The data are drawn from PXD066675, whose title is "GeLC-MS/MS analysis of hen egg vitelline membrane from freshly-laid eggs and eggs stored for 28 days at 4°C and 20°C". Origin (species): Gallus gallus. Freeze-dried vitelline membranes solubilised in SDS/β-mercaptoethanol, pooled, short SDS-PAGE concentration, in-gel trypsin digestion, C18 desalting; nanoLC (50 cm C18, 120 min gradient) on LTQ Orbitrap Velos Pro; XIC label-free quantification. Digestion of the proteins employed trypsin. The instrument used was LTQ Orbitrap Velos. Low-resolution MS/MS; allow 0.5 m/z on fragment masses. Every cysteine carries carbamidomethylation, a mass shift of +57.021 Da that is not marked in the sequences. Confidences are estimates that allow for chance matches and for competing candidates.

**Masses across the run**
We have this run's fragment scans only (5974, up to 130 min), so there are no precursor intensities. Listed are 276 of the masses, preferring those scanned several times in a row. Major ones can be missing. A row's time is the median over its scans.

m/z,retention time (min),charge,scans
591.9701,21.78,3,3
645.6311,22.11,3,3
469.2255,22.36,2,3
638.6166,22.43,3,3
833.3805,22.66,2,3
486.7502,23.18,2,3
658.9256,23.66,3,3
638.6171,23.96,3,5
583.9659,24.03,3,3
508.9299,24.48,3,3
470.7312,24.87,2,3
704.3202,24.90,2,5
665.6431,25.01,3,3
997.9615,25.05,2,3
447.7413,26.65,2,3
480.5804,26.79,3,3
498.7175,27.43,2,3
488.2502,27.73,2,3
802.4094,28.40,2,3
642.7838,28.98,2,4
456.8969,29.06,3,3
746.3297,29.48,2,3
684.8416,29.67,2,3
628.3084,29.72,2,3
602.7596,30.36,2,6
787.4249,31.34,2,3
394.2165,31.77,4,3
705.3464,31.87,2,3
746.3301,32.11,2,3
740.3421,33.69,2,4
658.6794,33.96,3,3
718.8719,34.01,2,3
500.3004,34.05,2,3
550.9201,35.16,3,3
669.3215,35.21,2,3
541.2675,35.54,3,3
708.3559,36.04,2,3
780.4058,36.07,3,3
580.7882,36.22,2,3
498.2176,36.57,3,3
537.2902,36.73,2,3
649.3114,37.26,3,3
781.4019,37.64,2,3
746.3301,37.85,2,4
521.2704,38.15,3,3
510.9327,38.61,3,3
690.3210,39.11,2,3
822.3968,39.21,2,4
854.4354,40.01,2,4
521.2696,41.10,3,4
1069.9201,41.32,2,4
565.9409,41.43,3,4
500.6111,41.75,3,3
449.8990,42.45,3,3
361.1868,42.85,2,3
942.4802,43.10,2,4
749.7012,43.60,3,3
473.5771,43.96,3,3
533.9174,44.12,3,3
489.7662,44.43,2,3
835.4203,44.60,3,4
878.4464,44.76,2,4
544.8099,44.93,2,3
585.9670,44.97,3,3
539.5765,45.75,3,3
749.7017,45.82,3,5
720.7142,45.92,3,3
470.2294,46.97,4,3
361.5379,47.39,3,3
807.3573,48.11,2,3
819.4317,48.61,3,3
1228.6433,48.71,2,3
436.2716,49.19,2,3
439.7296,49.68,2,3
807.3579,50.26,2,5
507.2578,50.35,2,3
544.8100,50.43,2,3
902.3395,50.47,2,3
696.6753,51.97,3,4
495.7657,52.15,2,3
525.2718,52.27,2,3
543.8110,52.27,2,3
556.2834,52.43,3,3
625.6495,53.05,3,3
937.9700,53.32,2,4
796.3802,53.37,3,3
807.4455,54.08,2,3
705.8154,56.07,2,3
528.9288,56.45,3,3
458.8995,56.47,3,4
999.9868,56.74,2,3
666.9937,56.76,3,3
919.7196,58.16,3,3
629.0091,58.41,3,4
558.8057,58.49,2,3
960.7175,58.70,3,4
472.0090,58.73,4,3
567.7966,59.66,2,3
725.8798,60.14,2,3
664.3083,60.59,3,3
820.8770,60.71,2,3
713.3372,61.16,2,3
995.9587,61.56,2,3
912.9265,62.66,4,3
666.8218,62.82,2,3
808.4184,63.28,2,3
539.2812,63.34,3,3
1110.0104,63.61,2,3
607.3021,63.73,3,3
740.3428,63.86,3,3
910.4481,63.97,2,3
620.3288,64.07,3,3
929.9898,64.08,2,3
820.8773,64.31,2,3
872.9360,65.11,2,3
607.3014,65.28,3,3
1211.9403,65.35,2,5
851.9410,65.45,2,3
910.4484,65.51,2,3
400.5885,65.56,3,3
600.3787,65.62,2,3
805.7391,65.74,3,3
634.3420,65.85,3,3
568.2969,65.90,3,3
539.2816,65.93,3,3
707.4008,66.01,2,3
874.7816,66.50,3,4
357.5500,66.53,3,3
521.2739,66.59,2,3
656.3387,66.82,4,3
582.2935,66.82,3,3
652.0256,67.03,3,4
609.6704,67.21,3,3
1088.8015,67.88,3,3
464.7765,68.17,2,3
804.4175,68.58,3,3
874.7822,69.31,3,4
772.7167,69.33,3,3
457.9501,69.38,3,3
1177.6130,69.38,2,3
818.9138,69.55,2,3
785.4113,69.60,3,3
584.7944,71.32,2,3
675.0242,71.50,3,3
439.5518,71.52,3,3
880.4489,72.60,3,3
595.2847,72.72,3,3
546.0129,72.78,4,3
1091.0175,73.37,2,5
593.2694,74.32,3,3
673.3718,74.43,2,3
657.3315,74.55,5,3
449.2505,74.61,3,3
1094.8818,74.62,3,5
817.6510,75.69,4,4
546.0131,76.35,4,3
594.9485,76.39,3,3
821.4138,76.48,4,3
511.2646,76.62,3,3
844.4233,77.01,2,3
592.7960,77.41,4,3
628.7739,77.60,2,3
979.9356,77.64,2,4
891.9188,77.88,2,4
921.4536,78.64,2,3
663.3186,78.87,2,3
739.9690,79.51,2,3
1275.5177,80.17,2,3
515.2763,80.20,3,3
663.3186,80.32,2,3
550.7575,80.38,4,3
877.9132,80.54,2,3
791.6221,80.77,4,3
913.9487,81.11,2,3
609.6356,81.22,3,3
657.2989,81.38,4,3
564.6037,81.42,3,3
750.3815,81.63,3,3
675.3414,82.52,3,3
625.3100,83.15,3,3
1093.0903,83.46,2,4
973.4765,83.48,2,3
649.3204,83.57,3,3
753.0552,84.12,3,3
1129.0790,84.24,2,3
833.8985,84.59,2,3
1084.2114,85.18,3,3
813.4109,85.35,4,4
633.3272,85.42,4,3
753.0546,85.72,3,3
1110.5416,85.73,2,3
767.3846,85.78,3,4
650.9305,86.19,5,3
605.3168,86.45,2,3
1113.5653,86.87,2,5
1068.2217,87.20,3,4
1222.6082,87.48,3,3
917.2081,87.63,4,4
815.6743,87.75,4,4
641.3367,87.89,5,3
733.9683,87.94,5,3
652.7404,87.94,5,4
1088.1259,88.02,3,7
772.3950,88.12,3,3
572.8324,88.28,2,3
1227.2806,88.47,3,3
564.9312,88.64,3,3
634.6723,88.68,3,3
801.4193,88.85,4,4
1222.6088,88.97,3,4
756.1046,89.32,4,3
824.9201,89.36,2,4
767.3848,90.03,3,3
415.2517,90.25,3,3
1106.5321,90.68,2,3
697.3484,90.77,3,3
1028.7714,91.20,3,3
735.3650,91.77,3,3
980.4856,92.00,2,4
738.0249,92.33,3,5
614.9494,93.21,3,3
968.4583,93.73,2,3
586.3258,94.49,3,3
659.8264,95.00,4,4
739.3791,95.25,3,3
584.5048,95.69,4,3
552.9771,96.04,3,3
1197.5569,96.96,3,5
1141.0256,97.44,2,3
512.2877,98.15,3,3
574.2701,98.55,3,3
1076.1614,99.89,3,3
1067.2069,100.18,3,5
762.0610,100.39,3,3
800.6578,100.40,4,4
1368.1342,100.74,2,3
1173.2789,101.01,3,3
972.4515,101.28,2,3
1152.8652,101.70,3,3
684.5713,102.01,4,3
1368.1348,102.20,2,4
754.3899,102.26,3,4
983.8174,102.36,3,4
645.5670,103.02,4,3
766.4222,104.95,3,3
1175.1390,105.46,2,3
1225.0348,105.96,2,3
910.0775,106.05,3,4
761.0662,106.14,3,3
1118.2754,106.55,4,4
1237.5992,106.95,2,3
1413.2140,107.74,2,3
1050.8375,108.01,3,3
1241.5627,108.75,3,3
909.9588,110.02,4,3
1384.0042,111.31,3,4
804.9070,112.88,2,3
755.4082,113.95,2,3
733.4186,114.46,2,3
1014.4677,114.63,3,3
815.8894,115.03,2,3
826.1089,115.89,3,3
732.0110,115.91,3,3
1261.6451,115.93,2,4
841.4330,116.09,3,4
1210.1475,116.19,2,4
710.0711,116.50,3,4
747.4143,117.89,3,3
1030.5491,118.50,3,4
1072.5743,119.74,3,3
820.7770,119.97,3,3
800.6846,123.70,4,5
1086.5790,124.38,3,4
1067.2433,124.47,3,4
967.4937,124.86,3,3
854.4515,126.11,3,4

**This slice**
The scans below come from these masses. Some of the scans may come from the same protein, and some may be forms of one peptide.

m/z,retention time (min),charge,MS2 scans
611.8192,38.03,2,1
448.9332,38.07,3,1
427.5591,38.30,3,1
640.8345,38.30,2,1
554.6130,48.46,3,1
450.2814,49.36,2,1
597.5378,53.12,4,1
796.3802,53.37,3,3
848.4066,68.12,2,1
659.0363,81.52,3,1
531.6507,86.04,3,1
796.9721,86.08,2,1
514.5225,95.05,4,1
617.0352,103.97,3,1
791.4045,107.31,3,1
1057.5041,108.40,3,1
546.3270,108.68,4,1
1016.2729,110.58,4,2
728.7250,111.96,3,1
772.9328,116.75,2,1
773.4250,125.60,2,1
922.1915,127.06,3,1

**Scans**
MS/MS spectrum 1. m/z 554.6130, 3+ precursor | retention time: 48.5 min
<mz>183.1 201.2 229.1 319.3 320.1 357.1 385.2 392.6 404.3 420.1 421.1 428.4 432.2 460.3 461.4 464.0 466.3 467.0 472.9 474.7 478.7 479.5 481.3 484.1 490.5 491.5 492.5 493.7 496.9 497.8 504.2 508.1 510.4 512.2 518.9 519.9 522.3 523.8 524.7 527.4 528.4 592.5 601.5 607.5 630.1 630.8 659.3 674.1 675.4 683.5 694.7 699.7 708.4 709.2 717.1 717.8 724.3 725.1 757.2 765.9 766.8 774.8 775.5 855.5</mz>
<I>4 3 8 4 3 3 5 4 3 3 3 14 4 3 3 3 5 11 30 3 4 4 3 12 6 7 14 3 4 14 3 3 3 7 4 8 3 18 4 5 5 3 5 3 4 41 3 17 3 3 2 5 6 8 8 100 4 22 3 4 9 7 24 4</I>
Fragment ions: y3 319.3 | y4 432.2 | y6 683.5 | y8 855.5 | y8++ 428.4 | y9++ 492.5 | y11++ 630.8 | y12++ 674.1 | y13++ 717.8 | b2 229.1 | b4-H2O 385.2 | y13-H2O+++ or y13-NH3+++ 472.9
Matches:
1) LDSSYLQATNHLSGR: 0.99

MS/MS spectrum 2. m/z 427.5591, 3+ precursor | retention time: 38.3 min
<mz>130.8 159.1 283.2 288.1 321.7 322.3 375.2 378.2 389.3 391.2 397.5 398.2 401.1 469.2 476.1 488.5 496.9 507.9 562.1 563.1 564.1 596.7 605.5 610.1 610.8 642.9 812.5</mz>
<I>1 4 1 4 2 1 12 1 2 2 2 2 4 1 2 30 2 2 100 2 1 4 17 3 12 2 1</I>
Fragment ions: y6++ 321.7 | y9++ 488.5 | y10++ 562.1 | y10+++ 375.2 | y11++ 605.5 | b2 159.1 | y4-NH3 401.1 | b3-H2O 288.1
Matches:
1) ASFYGLSHAVTK: 0.99

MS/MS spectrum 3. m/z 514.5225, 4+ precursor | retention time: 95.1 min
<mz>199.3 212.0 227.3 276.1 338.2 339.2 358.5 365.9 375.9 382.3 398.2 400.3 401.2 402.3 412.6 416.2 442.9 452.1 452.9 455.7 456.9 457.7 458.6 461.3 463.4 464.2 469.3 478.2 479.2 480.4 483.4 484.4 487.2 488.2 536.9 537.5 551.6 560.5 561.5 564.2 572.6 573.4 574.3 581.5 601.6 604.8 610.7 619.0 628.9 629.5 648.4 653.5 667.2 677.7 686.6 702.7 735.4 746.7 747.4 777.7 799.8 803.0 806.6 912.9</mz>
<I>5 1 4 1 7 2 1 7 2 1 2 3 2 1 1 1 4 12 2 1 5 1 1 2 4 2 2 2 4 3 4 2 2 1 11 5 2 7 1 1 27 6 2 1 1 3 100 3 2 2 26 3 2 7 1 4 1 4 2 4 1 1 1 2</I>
Fragment ions: y2 338.2 | y7++ 463.4 | y8++ 536.9 | y9++ 572.6 | y11+++ 452.1 | y13++ 777.7 | y15+++ 610.7 | y16+++ 648.4 | b2 227.3 | b6 702.7 | b7++ 400.3 | b8++ 456.9 | a2 199.3
Matches:
1) ILFKAEPLAFTFSHDYR: 0.99

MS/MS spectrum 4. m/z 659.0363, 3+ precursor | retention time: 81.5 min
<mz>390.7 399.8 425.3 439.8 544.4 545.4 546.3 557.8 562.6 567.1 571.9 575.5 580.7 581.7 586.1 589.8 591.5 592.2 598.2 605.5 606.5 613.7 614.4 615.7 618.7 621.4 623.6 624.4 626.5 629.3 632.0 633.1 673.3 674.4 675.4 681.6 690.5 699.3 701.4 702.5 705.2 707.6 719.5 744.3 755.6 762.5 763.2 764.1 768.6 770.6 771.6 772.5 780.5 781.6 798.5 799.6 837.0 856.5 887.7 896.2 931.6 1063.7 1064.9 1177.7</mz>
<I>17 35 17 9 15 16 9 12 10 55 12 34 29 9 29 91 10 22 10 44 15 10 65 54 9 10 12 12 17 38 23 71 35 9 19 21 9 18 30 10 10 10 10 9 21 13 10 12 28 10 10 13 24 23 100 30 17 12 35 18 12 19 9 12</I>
Fragment ions: y6 614.4 | y7 701.4 | y8 798.5 | y8++ 399.8 | y13++ 707.6 | y14++ 764.1 | y16++ 896.2 | y17++ 931.6 | b6 675.4 | b9 1063.7 | b10 1177.7 | b10++ 589.8 | b12++ 681.6 | b5-H2O 544.4 | y7 M+1 702.5 | y8 M+1 799.6
Matches:
1) LATYLILM(+15.99)KNPSPADLAK: 0.99

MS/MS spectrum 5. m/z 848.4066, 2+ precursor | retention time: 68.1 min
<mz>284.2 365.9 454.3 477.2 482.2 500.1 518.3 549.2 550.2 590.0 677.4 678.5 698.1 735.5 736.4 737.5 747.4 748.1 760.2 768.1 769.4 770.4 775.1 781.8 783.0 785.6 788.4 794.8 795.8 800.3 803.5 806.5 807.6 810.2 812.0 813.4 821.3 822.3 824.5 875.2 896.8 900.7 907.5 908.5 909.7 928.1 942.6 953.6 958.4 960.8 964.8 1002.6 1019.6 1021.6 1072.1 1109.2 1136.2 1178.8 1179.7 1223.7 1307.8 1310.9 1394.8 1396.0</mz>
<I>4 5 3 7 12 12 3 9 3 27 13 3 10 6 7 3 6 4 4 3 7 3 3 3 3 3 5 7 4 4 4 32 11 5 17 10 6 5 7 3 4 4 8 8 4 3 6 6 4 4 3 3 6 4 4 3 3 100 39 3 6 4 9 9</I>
Fragment ions: y7 677.4 | y8 824.5 | y9 953.6 | y11 1178.8 | y11++ 590.0 | y12 1307.8 | y13 1394.8 | y13++ 698.1 | b5 518.3 | b9 1019.6 | y8-H2O 806.5 | b3-H2O 284.2 | b5-H2O 500.1 | b9-NH3 1002.6 | y7 M+1 678.5 | y8-H2O M+1 807.6 | y11 M+1 1179.7 | y13 M+1 1396.0
Matches:
1) DSVSEPQEFSISGSVK: 0.99

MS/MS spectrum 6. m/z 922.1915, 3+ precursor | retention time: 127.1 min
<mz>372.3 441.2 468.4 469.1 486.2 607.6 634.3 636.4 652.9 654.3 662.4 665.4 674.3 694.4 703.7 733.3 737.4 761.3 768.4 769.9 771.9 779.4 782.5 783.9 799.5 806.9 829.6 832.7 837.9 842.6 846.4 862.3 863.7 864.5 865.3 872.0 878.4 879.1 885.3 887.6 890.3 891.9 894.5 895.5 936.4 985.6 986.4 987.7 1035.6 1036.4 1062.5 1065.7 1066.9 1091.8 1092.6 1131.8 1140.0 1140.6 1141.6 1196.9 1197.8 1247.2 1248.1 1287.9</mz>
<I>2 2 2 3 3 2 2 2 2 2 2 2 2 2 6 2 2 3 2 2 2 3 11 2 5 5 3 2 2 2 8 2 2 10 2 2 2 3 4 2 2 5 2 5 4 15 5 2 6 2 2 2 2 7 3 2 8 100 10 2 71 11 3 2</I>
Fragment ions: y7 782.5 | y8 895.5 | y10 1065.7 | y17++ 936.4 | y18++ 985.6 | y20++ 1091.8 | y21++ 1140.6 | y23++ 1247.2 | b5 486.2 | b5-NH3 469.1 | y10 M+1 1066.9
Matches:
1) TGNVNPLVVDLVTYTLGLLPSPTPKR: 0.90

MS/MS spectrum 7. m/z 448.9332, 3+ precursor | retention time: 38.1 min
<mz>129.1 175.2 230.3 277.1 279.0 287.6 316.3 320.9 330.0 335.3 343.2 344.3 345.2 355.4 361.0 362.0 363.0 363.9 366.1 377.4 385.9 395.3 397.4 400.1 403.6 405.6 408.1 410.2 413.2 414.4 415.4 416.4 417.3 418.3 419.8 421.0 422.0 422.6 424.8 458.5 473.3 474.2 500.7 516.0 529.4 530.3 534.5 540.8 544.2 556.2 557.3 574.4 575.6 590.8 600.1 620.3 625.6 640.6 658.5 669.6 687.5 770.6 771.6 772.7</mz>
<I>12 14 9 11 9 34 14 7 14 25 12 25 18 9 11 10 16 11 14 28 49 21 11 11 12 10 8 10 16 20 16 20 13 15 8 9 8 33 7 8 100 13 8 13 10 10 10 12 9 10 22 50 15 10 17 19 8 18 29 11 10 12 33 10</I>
Fragment ions: y1 175.2 | y3 416.4 | y4 473.3 | y5 574.4 | y5++ 287.6 | y6 687.5 | y6++ 344.3 | b6 658.5 | b6++ 330.0 | b7 771.6 | b6-H2O++ 320.9 | y7-H2O++ or b7++ 385.9 | b10++ or a5 529.4 | y4 M+1 474.2 | b7 M+1 772.7
Matches:
1) KISEVTLTGQIR: 0.99

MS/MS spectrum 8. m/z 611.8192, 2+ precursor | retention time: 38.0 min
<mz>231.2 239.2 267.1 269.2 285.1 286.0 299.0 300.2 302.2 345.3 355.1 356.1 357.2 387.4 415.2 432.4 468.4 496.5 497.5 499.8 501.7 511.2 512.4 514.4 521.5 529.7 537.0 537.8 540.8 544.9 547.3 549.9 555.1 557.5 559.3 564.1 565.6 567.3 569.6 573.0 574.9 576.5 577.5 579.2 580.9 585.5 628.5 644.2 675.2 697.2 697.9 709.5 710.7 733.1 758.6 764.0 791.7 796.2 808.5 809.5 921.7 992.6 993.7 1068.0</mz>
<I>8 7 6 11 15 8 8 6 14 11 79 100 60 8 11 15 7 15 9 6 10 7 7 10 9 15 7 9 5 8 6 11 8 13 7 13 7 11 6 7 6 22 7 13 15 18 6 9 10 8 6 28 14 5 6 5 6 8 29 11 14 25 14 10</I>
Fragment ions: y3 345.3 | y4 432.4 | y6 709.5 | y6++ 355.1 | y7 808.5 | y8 921.7 | y9 992.6 | b2 231.2 | b3 302.2 | b4 415.2 | b5 514.4 | b6 628.5 | b5-H2O 496.5 | a4 387.4 | y7 M+1 809.5 | y9 M+1 993.7
Matches:
1) TEALVNYSPTK: 0.99

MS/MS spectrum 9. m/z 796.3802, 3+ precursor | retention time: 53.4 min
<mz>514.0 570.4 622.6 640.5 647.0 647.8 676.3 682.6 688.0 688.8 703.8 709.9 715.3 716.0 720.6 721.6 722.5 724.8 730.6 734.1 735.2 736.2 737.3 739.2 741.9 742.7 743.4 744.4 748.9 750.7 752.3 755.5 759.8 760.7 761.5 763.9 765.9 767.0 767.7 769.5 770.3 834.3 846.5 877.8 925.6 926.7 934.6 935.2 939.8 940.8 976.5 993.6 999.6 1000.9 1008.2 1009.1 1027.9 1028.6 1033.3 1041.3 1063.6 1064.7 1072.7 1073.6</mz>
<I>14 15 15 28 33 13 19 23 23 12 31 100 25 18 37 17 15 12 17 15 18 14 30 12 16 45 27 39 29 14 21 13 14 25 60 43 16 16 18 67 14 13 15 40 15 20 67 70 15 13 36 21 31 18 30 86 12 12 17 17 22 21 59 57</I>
Fragment ions: y6 640.5 | y7 769.5 | y12++ 647.0 | y13++ 720.6 | y16++ 877.8 | y17++ 934.6 | y18++ 1008.2 | y19++ 1072.7 | b13++ 724.8 | b19++ 1027.9
Matches:
1) SGVEM(+15.99)NSNIFHESGIEAHVSVK: 0.99

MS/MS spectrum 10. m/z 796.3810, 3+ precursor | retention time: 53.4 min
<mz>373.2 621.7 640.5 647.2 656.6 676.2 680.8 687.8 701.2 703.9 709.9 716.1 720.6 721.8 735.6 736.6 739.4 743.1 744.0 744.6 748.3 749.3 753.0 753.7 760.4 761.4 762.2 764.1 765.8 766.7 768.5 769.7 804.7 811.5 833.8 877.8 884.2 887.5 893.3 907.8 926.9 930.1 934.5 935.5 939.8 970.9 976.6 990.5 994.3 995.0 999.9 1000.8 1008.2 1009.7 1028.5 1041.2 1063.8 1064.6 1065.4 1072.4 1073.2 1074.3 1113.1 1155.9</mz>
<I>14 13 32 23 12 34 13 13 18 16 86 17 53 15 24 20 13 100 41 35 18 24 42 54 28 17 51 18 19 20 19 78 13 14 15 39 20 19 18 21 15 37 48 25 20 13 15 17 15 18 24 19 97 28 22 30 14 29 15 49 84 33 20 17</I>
The same precursor as scan 9 and at about the same time. Shared peaks include scan 9's y6, y7, y13++, y16++, y17++, y18++ and y19++.
Fragment ions: y6 640.5 | y7 769.7 | y13++ 720.6 | y15++ 833.8 | y16++ 877.8 | y17++ 934.5 | y18++ 1008.2 | y19++ 1072.4 | b4 373.2 | b14++ 753.7
Matches:
1) SGVEM(+15.99)NSNIFHESGIEAHVSVK: 0.99

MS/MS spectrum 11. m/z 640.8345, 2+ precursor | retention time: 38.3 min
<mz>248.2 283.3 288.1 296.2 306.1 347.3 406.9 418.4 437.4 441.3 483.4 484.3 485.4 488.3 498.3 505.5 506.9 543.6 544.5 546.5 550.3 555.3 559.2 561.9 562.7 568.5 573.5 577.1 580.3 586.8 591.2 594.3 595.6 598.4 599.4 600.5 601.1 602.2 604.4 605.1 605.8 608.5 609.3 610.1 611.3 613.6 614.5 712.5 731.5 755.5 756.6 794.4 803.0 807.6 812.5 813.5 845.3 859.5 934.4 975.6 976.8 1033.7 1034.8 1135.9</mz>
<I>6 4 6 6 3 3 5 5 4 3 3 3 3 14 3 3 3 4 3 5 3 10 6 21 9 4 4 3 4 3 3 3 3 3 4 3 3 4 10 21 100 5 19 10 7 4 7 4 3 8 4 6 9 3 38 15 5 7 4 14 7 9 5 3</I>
The same neutral mass as scan 2, in a different charge state and at about the same time. The peaks in common include scan 2's y9++, y10++ and y11++.
Fragment ions: y2 248.2 | y3 347.3 | y4 418.4 | y5 555.3 | y7 755.5 | y8 812.5 | y9 975.6 | y9++ 488.3 | y10++ 561.9 | y11++ 605.8 | b9 934.4 | b10 1033.7 | y8-H2O 794.4 | b3-H2O 288.1 | a4 441.3 | a5 498.3 | y7 M+1 756.6 | y8 M+1 813.5 | y9 M+1 976.8 | b10 M+1 1034.8
Matches:
1) ASFYGLSHAVTK: 0.99

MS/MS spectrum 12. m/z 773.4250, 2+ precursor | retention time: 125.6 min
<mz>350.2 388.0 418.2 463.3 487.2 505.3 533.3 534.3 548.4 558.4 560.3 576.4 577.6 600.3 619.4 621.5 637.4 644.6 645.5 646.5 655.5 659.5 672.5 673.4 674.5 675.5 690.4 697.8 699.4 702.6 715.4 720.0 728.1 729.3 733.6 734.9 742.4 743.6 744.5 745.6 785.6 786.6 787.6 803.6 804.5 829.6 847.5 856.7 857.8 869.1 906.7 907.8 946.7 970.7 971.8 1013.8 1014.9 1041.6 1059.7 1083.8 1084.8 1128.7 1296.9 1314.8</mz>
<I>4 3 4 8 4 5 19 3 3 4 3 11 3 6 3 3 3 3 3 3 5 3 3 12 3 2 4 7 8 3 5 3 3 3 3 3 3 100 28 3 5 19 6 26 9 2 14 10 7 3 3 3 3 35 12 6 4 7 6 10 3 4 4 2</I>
Fragment ions: y5 533.3 | y7 743.6 | y8 856.7 | y9 970.7 | y10 1083.8 | b3 350.2 | b4 463.3 | b5 576.4 | b6 690.4 | b7 803.6 | b9 1013.8 | b12 1314.8 | b5-H2O 558.4 | b6-NH3 673.4 | b7-H2O 785.6 | b7-NH3 786.6 | b12-H2O 1296.9 | a5 548.4 | y5 M+1 534.3 | b6-NH3 M+1 674.5 | y7 M+1 744.5 | b7-NH3 M+1 787.6 | b7 M+1 804.5 | y8 M+1 857.8 | y9 M+1 971.8 | b9 M+1 1014.9 | y10 M+1 1084.8
Matches:
1) N(+0.98)SFLINIPLPFGGR: 0.98

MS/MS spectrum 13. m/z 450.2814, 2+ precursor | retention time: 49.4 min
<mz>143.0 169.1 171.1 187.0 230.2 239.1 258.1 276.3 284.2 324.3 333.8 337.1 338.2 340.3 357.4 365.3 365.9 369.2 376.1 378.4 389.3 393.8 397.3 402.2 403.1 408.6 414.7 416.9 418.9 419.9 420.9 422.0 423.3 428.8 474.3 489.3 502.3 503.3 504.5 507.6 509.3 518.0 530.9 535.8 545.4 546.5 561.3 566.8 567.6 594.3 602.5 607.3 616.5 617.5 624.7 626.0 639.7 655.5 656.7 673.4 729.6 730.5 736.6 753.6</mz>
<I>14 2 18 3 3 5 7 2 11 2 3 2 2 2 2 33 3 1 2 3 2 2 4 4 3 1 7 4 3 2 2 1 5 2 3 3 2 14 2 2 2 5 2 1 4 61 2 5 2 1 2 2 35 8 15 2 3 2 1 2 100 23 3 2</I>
Fragment ions: y4 503.3 | y5 616.5 | y6 729.6 | y6++ 365.3 | b2 171.1 | b3 284.2 | b4 397.3 | b6 624.7 | b7 753.6 | b7-NH3 736.6 | a2 143.0 | y4 M+1 504.5 | y5 M+1 617.5 | y6 M+1 730.5
Matches:
1) AVILNLEK: 0.99

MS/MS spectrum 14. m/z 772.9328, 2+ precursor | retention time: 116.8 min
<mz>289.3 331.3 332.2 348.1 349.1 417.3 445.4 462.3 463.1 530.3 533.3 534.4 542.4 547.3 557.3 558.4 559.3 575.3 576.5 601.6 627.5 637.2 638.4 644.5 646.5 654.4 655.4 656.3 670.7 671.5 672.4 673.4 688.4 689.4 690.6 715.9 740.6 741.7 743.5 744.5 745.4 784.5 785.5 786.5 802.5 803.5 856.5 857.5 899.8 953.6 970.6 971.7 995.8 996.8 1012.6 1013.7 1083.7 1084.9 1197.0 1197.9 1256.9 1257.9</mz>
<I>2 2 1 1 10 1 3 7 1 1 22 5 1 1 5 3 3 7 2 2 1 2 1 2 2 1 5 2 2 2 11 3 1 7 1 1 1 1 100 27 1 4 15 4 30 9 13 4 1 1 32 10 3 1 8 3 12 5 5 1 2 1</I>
Compared with scan 12, this peptide measures about 0.98 Da lighter. Shared peaks include that scan's y5, y7, y8, y9 and y10.
Fragment ions: y5 533.3 | y6 646.5 | y7 743.5 | y8 856.5 | y9 970.6 | y10 1083.7 | b3 349.1 | b4 462.3 | b5 575.3 | b6 689.4 | b7 802.5 | b9 1012.6 | b4-NH3 445.4 | b5-H2O 557.3 | b6-H2O 671.5 | b7-H2O 784.5 | b7-NH3 785.5 | b6-NH3 or y12++ 672.4 | b4 M+1 463.1 | y5 M+1 534.4 | b5 M+1 576.5 | b6 M+1 690.6 | y7 M+1 744.5 | b7-NH3 M+1 786.5 | b7 M+1 803.5 | y8 M+1 857.5 | y9 M+1 971.7 | b9 M+1 1013.7 | y10 M+1 1084.9
Matches:
1) NSFLINIPLPFGGR: 0.99

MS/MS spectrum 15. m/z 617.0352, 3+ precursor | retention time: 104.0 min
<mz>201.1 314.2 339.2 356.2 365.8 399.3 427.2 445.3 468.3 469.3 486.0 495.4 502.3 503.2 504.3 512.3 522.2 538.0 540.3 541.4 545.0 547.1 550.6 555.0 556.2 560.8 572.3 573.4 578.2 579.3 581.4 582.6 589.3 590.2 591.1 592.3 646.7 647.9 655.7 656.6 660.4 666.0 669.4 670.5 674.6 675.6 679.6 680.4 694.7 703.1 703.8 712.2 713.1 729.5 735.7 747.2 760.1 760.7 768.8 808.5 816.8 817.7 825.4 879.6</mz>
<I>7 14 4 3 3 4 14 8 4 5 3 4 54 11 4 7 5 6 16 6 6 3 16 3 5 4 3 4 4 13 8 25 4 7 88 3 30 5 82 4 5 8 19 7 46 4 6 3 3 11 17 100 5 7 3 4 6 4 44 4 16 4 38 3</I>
Fragment ions: y4 445.3 | y5 502.3 | y7 729.5 | y11++ 591.1 | y12++ 655.7 | y13++ 712.2 | y14++ 768.8 | y15++ 825.4 | y15+++ 550.6 | b2 201.1 | b3 314.2 | b4 427.2 | b5 540.3 | b6 669.4 | b8 879.6 | b10++ 560.8 | b12++ 674.6 | b13++ or y13-H2O++ 703.1 | y5 M+1 503.2 | b5 M+1 541.4 | b6 M+1 670.5
Matches:
1) AELLLEPLKLNLGGNVR: 0.99

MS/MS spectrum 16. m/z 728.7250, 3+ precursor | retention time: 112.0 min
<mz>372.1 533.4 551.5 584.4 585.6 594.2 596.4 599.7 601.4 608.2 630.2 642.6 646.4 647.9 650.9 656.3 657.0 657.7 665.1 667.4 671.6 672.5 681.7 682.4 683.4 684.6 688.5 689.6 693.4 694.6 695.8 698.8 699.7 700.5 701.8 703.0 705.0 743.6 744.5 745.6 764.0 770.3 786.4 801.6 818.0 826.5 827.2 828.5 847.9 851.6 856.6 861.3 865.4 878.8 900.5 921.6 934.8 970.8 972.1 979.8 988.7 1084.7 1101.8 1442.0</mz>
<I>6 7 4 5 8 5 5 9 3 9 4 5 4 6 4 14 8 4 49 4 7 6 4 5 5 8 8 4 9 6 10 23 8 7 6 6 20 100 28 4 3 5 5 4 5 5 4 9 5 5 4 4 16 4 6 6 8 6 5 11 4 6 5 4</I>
Relative to scan 14, the neutral mass is about 639.30 Da heavier. Shared peaks include scan 14's y5, y6, y7, y8 and y9. Shifted by that mass: that scan's b3 to 988.7 (b8 here), b4 to 1101.8 (b9 here), b7 to 1442.0 (b12 here).
Fragment ions: y5 533.4 | y6 646.4 | y7 743.6 | y8 856.6 | y9 970.8 | b8 988.7 | b9 1101.8 | b9++ 551.5 | b10++ 608.2 | b11++ 665.1 | b12 1442.0 | b14++ 826.5 | b11-H2O++ or b11-NH3++ 656.3 | y7 M+1 744.5
Matches:
1) YSFNKNSFLINIPLPFGGR: 0.90

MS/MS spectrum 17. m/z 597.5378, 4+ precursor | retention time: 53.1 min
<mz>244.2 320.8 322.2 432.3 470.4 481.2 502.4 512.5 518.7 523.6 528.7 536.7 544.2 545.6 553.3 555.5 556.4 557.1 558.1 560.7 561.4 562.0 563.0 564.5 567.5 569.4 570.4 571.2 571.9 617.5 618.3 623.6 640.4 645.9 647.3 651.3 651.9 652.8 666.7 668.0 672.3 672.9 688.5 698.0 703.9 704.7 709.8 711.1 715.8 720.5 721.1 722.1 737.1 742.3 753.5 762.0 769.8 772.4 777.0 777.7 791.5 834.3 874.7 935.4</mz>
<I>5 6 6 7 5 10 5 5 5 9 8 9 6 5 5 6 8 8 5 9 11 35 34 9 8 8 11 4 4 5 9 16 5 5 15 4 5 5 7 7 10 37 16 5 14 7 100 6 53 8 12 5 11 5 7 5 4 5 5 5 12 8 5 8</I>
The same neutral mass as scan 10, in a different charge state and at about the same time. Shared peaks include scan 10's b14++, y6 and y13++.
Fragment ions: y4 432.3 | y5 569.4 | y6 640.4 | y13++ 720.5 | y14++ 777.0 | y15+++ 556.4 | y17+++ 623.6 | b3 244.2 | b14++ 753.5 | b12-H2O++ or y18+++ 672.3 | b13-H2O++ or y19+++ 715.8
Matches:
1) SGVEM(+15.99)NSNIFHESGIEAHVSVK: 0.99

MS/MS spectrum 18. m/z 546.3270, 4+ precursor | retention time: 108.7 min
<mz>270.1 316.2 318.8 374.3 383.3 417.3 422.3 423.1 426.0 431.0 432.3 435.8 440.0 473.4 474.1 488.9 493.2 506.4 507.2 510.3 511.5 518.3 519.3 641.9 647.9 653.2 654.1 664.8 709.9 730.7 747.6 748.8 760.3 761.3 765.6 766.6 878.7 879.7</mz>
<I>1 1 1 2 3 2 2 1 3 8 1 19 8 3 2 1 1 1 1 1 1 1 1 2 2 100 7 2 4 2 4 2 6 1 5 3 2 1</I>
Fragment ions: y11++ 653.2 | y11+++ 435.8 | y12++ 709.9 | y12+++ 473.4 | y13++ 760.3 | b7 765.6 | b7++ 383.3 | b8 878.7 | b8++ 440.0 | b7 M+1 766.6 | b8 M+1 879.7
Matches:
1) IKLPVITIPEELFLKSEGR: 0.90

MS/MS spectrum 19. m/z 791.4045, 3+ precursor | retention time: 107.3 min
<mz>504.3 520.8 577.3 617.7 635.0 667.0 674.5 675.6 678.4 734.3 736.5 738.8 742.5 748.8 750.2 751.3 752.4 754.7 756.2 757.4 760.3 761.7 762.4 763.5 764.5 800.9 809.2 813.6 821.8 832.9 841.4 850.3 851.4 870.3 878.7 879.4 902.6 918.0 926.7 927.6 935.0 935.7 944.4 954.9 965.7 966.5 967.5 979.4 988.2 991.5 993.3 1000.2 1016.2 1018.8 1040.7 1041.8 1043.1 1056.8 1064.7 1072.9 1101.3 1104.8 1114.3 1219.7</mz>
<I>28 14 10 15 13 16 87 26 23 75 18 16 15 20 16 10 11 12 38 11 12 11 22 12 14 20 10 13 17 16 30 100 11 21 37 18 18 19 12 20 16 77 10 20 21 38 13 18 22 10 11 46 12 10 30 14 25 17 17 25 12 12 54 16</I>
Fragment ions: y4 504.3 | y6 674.5 | y8 902.6 | y11 1219.7 | y12++ 667.0 | b7 742.5 | b8 813.6 | b9 927.6 | b10 1040.7 | b12++ 635.0 | b13++ 678.4 | b16++ 850.3 | b17++ 878.7 | y10 or b21-H2O++ 1104.8 | y6 M+1 675.6 | b10 M+1 1041.8
Matches:
1) SFVASHIANILDSDEVGIEDLK: 0.99

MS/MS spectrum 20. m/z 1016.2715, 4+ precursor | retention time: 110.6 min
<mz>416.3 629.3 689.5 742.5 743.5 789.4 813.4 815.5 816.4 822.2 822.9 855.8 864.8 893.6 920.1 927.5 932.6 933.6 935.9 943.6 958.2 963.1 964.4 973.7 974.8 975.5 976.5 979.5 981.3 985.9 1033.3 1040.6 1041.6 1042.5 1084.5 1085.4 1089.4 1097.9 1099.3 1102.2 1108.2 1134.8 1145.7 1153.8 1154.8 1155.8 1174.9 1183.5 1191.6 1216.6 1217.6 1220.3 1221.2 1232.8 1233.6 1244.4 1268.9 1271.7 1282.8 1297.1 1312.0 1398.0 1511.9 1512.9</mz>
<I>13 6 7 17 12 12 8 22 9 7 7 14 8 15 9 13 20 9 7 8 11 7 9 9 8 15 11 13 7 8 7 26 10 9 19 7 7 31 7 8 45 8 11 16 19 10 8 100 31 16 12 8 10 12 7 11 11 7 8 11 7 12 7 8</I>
Against scan 19, the neutral mass is about 1689.87 Da heavier. Shared peaks include scan 19's b7, b8, b9 and b10. Shifted by that mass, divided by the ion's charge: scan 19's y12++ to 1511.9 (y28++ here).
Fragment ions: y4 416.3 | y8 815.5 | y9 943.6 | y18++ 975.5 | y19++ 1033.3 | y20++ 1097.9 | y23+++ 822.2 | y24++ 1297.1 | y24+++ 864.8 | y26++ 1398.0 | y28++ 1511.9 | y34+++ 1220.3 | b6 629.3 | b7 742.5 | b8 813.4 | b9 927.5 | b10 1040.6 | b11 1153.8 | b12 1268.9 | b23++ 1221.2 | b27+++ 979.5 | b33+++ 1183.5 | b34+++ 1216.6 | y8 M+1 816.4 | b10 M+1 1041.6
Matches:
1) SFVASHIANILDSDEVGIEDLKSHVEEALKGNEVPTAK: 0.99

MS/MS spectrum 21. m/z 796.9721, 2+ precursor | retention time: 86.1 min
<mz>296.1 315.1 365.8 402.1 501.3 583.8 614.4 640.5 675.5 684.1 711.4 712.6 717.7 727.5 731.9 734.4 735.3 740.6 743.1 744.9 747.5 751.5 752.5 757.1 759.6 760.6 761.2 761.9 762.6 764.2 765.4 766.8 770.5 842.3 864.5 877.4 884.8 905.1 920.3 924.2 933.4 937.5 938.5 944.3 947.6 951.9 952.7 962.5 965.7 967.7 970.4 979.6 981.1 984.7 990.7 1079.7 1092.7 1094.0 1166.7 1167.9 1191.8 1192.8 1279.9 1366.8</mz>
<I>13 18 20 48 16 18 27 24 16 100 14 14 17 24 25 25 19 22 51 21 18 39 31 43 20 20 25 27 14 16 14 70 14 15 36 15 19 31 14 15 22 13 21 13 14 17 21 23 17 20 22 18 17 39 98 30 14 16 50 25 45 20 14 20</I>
Fragment ions: y3 315.1 | y4 402.1 | y5 501.3 | y6 614.4 | y7 751.5 | y8 864.5 | y9 965.7 | y10 1079.7 | y11 1166.7 | y11++ 583.8 | y12 1279.9 | y13 1366.8 | y13++ 684.1 | y14++ 740.6 | b9 979.6 | b10 1092.7 | b11 1191.8 | y7-NH3 734.4 | y9-H2O 947.6 | b7-H2O 711.4 | b9-NH3 962.5 | b11 M+1 1192.8
Matches:
1) LLSISNTLHLVSPAK: 0.99

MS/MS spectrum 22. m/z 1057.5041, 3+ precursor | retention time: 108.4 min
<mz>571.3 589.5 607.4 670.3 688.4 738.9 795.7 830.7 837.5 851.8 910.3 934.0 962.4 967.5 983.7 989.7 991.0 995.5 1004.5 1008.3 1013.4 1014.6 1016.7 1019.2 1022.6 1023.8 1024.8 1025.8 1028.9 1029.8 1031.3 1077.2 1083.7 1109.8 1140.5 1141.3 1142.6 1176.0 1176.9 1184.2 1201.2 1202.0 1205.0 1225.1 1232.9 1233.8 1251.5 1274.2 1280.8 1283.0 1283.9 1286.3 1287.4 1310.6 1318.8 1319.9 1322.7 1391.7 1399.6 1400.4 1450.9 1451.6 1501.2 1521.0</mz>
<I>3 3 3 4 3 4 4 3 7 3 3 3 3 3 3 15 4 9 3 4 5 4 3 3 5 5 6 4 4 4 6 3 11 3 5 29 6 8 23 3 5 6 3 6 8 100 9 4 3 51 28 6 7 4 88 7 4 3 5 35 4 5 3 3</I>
Fragment ions: y22++ 1176.0 | y23++ 1232.9 | y24++ 1283.0 | y26++ 1399.6 | b6 607.4 | b7-H2O 688.4 | b10-NH3 or y18++ 989.7
Matches:
1) IGTTYAVNADSVFELLSYNM(+15.99)KGSGEASSSR: 0.90

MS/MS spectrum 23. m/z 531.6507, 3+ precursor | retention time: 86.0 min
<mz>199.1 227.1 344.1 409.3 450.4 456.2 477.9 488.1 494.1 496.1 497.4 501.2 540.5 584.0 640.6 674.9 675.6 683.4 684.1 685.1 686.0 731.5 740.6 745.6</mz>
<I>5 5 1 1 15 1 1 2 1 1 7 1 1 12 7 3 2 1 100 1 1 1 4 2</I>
Same neutral mass as scan 21, at another charge and at about the same time. Recurring here: scan 21's y11++, y13++ and y14++.
Fragment ions: y11++ 584.0 | y12++ 640.6 | y13++ 684.1 | y14++ 740.6 | b2 227.1 | y13-H2O++ 674.9 | y13-H2O+++ 450.4 | a2 199.1
Matches:
1) LLSISNTLHLVSPAK: 0.90

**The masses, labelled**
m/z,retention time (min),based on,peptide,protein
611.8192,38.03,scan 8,TEALVNYSPTK,APOB
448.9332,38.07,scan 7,KISEVTLTGQIR,APOB
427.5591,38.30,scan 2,ASFYGLSHAVTK,APOB
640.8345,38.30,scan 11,ASFYGLSHAVTK,APOB
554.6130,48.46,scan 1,LDSSYLQATNHLSGR,APOB
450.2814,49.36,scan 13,AVILNLEK,APOB
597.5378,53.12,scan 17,SGVEM(+15.99)NSNIFHESGIEAHVSVK,APOB
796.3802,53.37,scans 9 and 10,SGVEM(+15.99)NSNIFHESGIEAHVSVK,APOB
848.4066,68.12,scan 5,DSVSEPQEFSISGSVK,APOB
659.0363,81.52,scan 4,LATYLILM(+15.99)KNPSPADLAK,APOB
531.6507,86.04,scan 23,LLSISNTLHLVSPAK,APOB
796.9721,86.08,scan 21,LLSISNTLHLVSPAK,APOB
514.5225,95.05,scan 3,ILFKAEPLAFTFSHDYR,APOB
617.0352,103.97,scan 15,AELLLEPLKLNLGGNVR,APOB
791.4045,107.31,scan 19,SFVASHIANILDSDEVGIEDLK,APOB
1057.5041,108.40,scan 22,IGTTYAVNADSVFELLSYNM(+15.99)KGSGEASSSR,APOB
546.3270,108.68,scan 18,IKLPVITIPEELFLKSEGR,APOB
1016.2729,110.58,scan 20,SFVASHIANILDSDEVGIEDLKSHVEEALKGNEVPTAK,APOB
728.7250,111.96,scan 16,YSFNKNSFLINIPLPFGGR,APOB
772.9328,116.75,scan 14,NSFLINIPLPFGGR,APOB
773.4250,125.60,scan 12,N(+0.98)SFLINIPLPFGGR,APOB
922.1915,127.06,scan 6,TGNVNPLVVDLVTYTLGLLPSPTPKR,APOB

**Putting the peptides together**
- Scans 1, 2, 3, 4, 5, 6, 7, 8, 9, 10, 11, 12, 13, 14, 15, 16, 17, 18, 19, 20, 21, 22 and 23: 18 peptides of Apolipoprotein B (APOB, A0A8V0XV56). These scans cover residues 392-417, 432-443, 551-568, 583-620, 745-752, 889-910, 927-941, 1092-1103, 1127-1137, 1258-1276, 1279-1297, 1378-1407, 1514-1528, 1804-1820, 1923-1939 and 2035-2050 of its 4631 residues.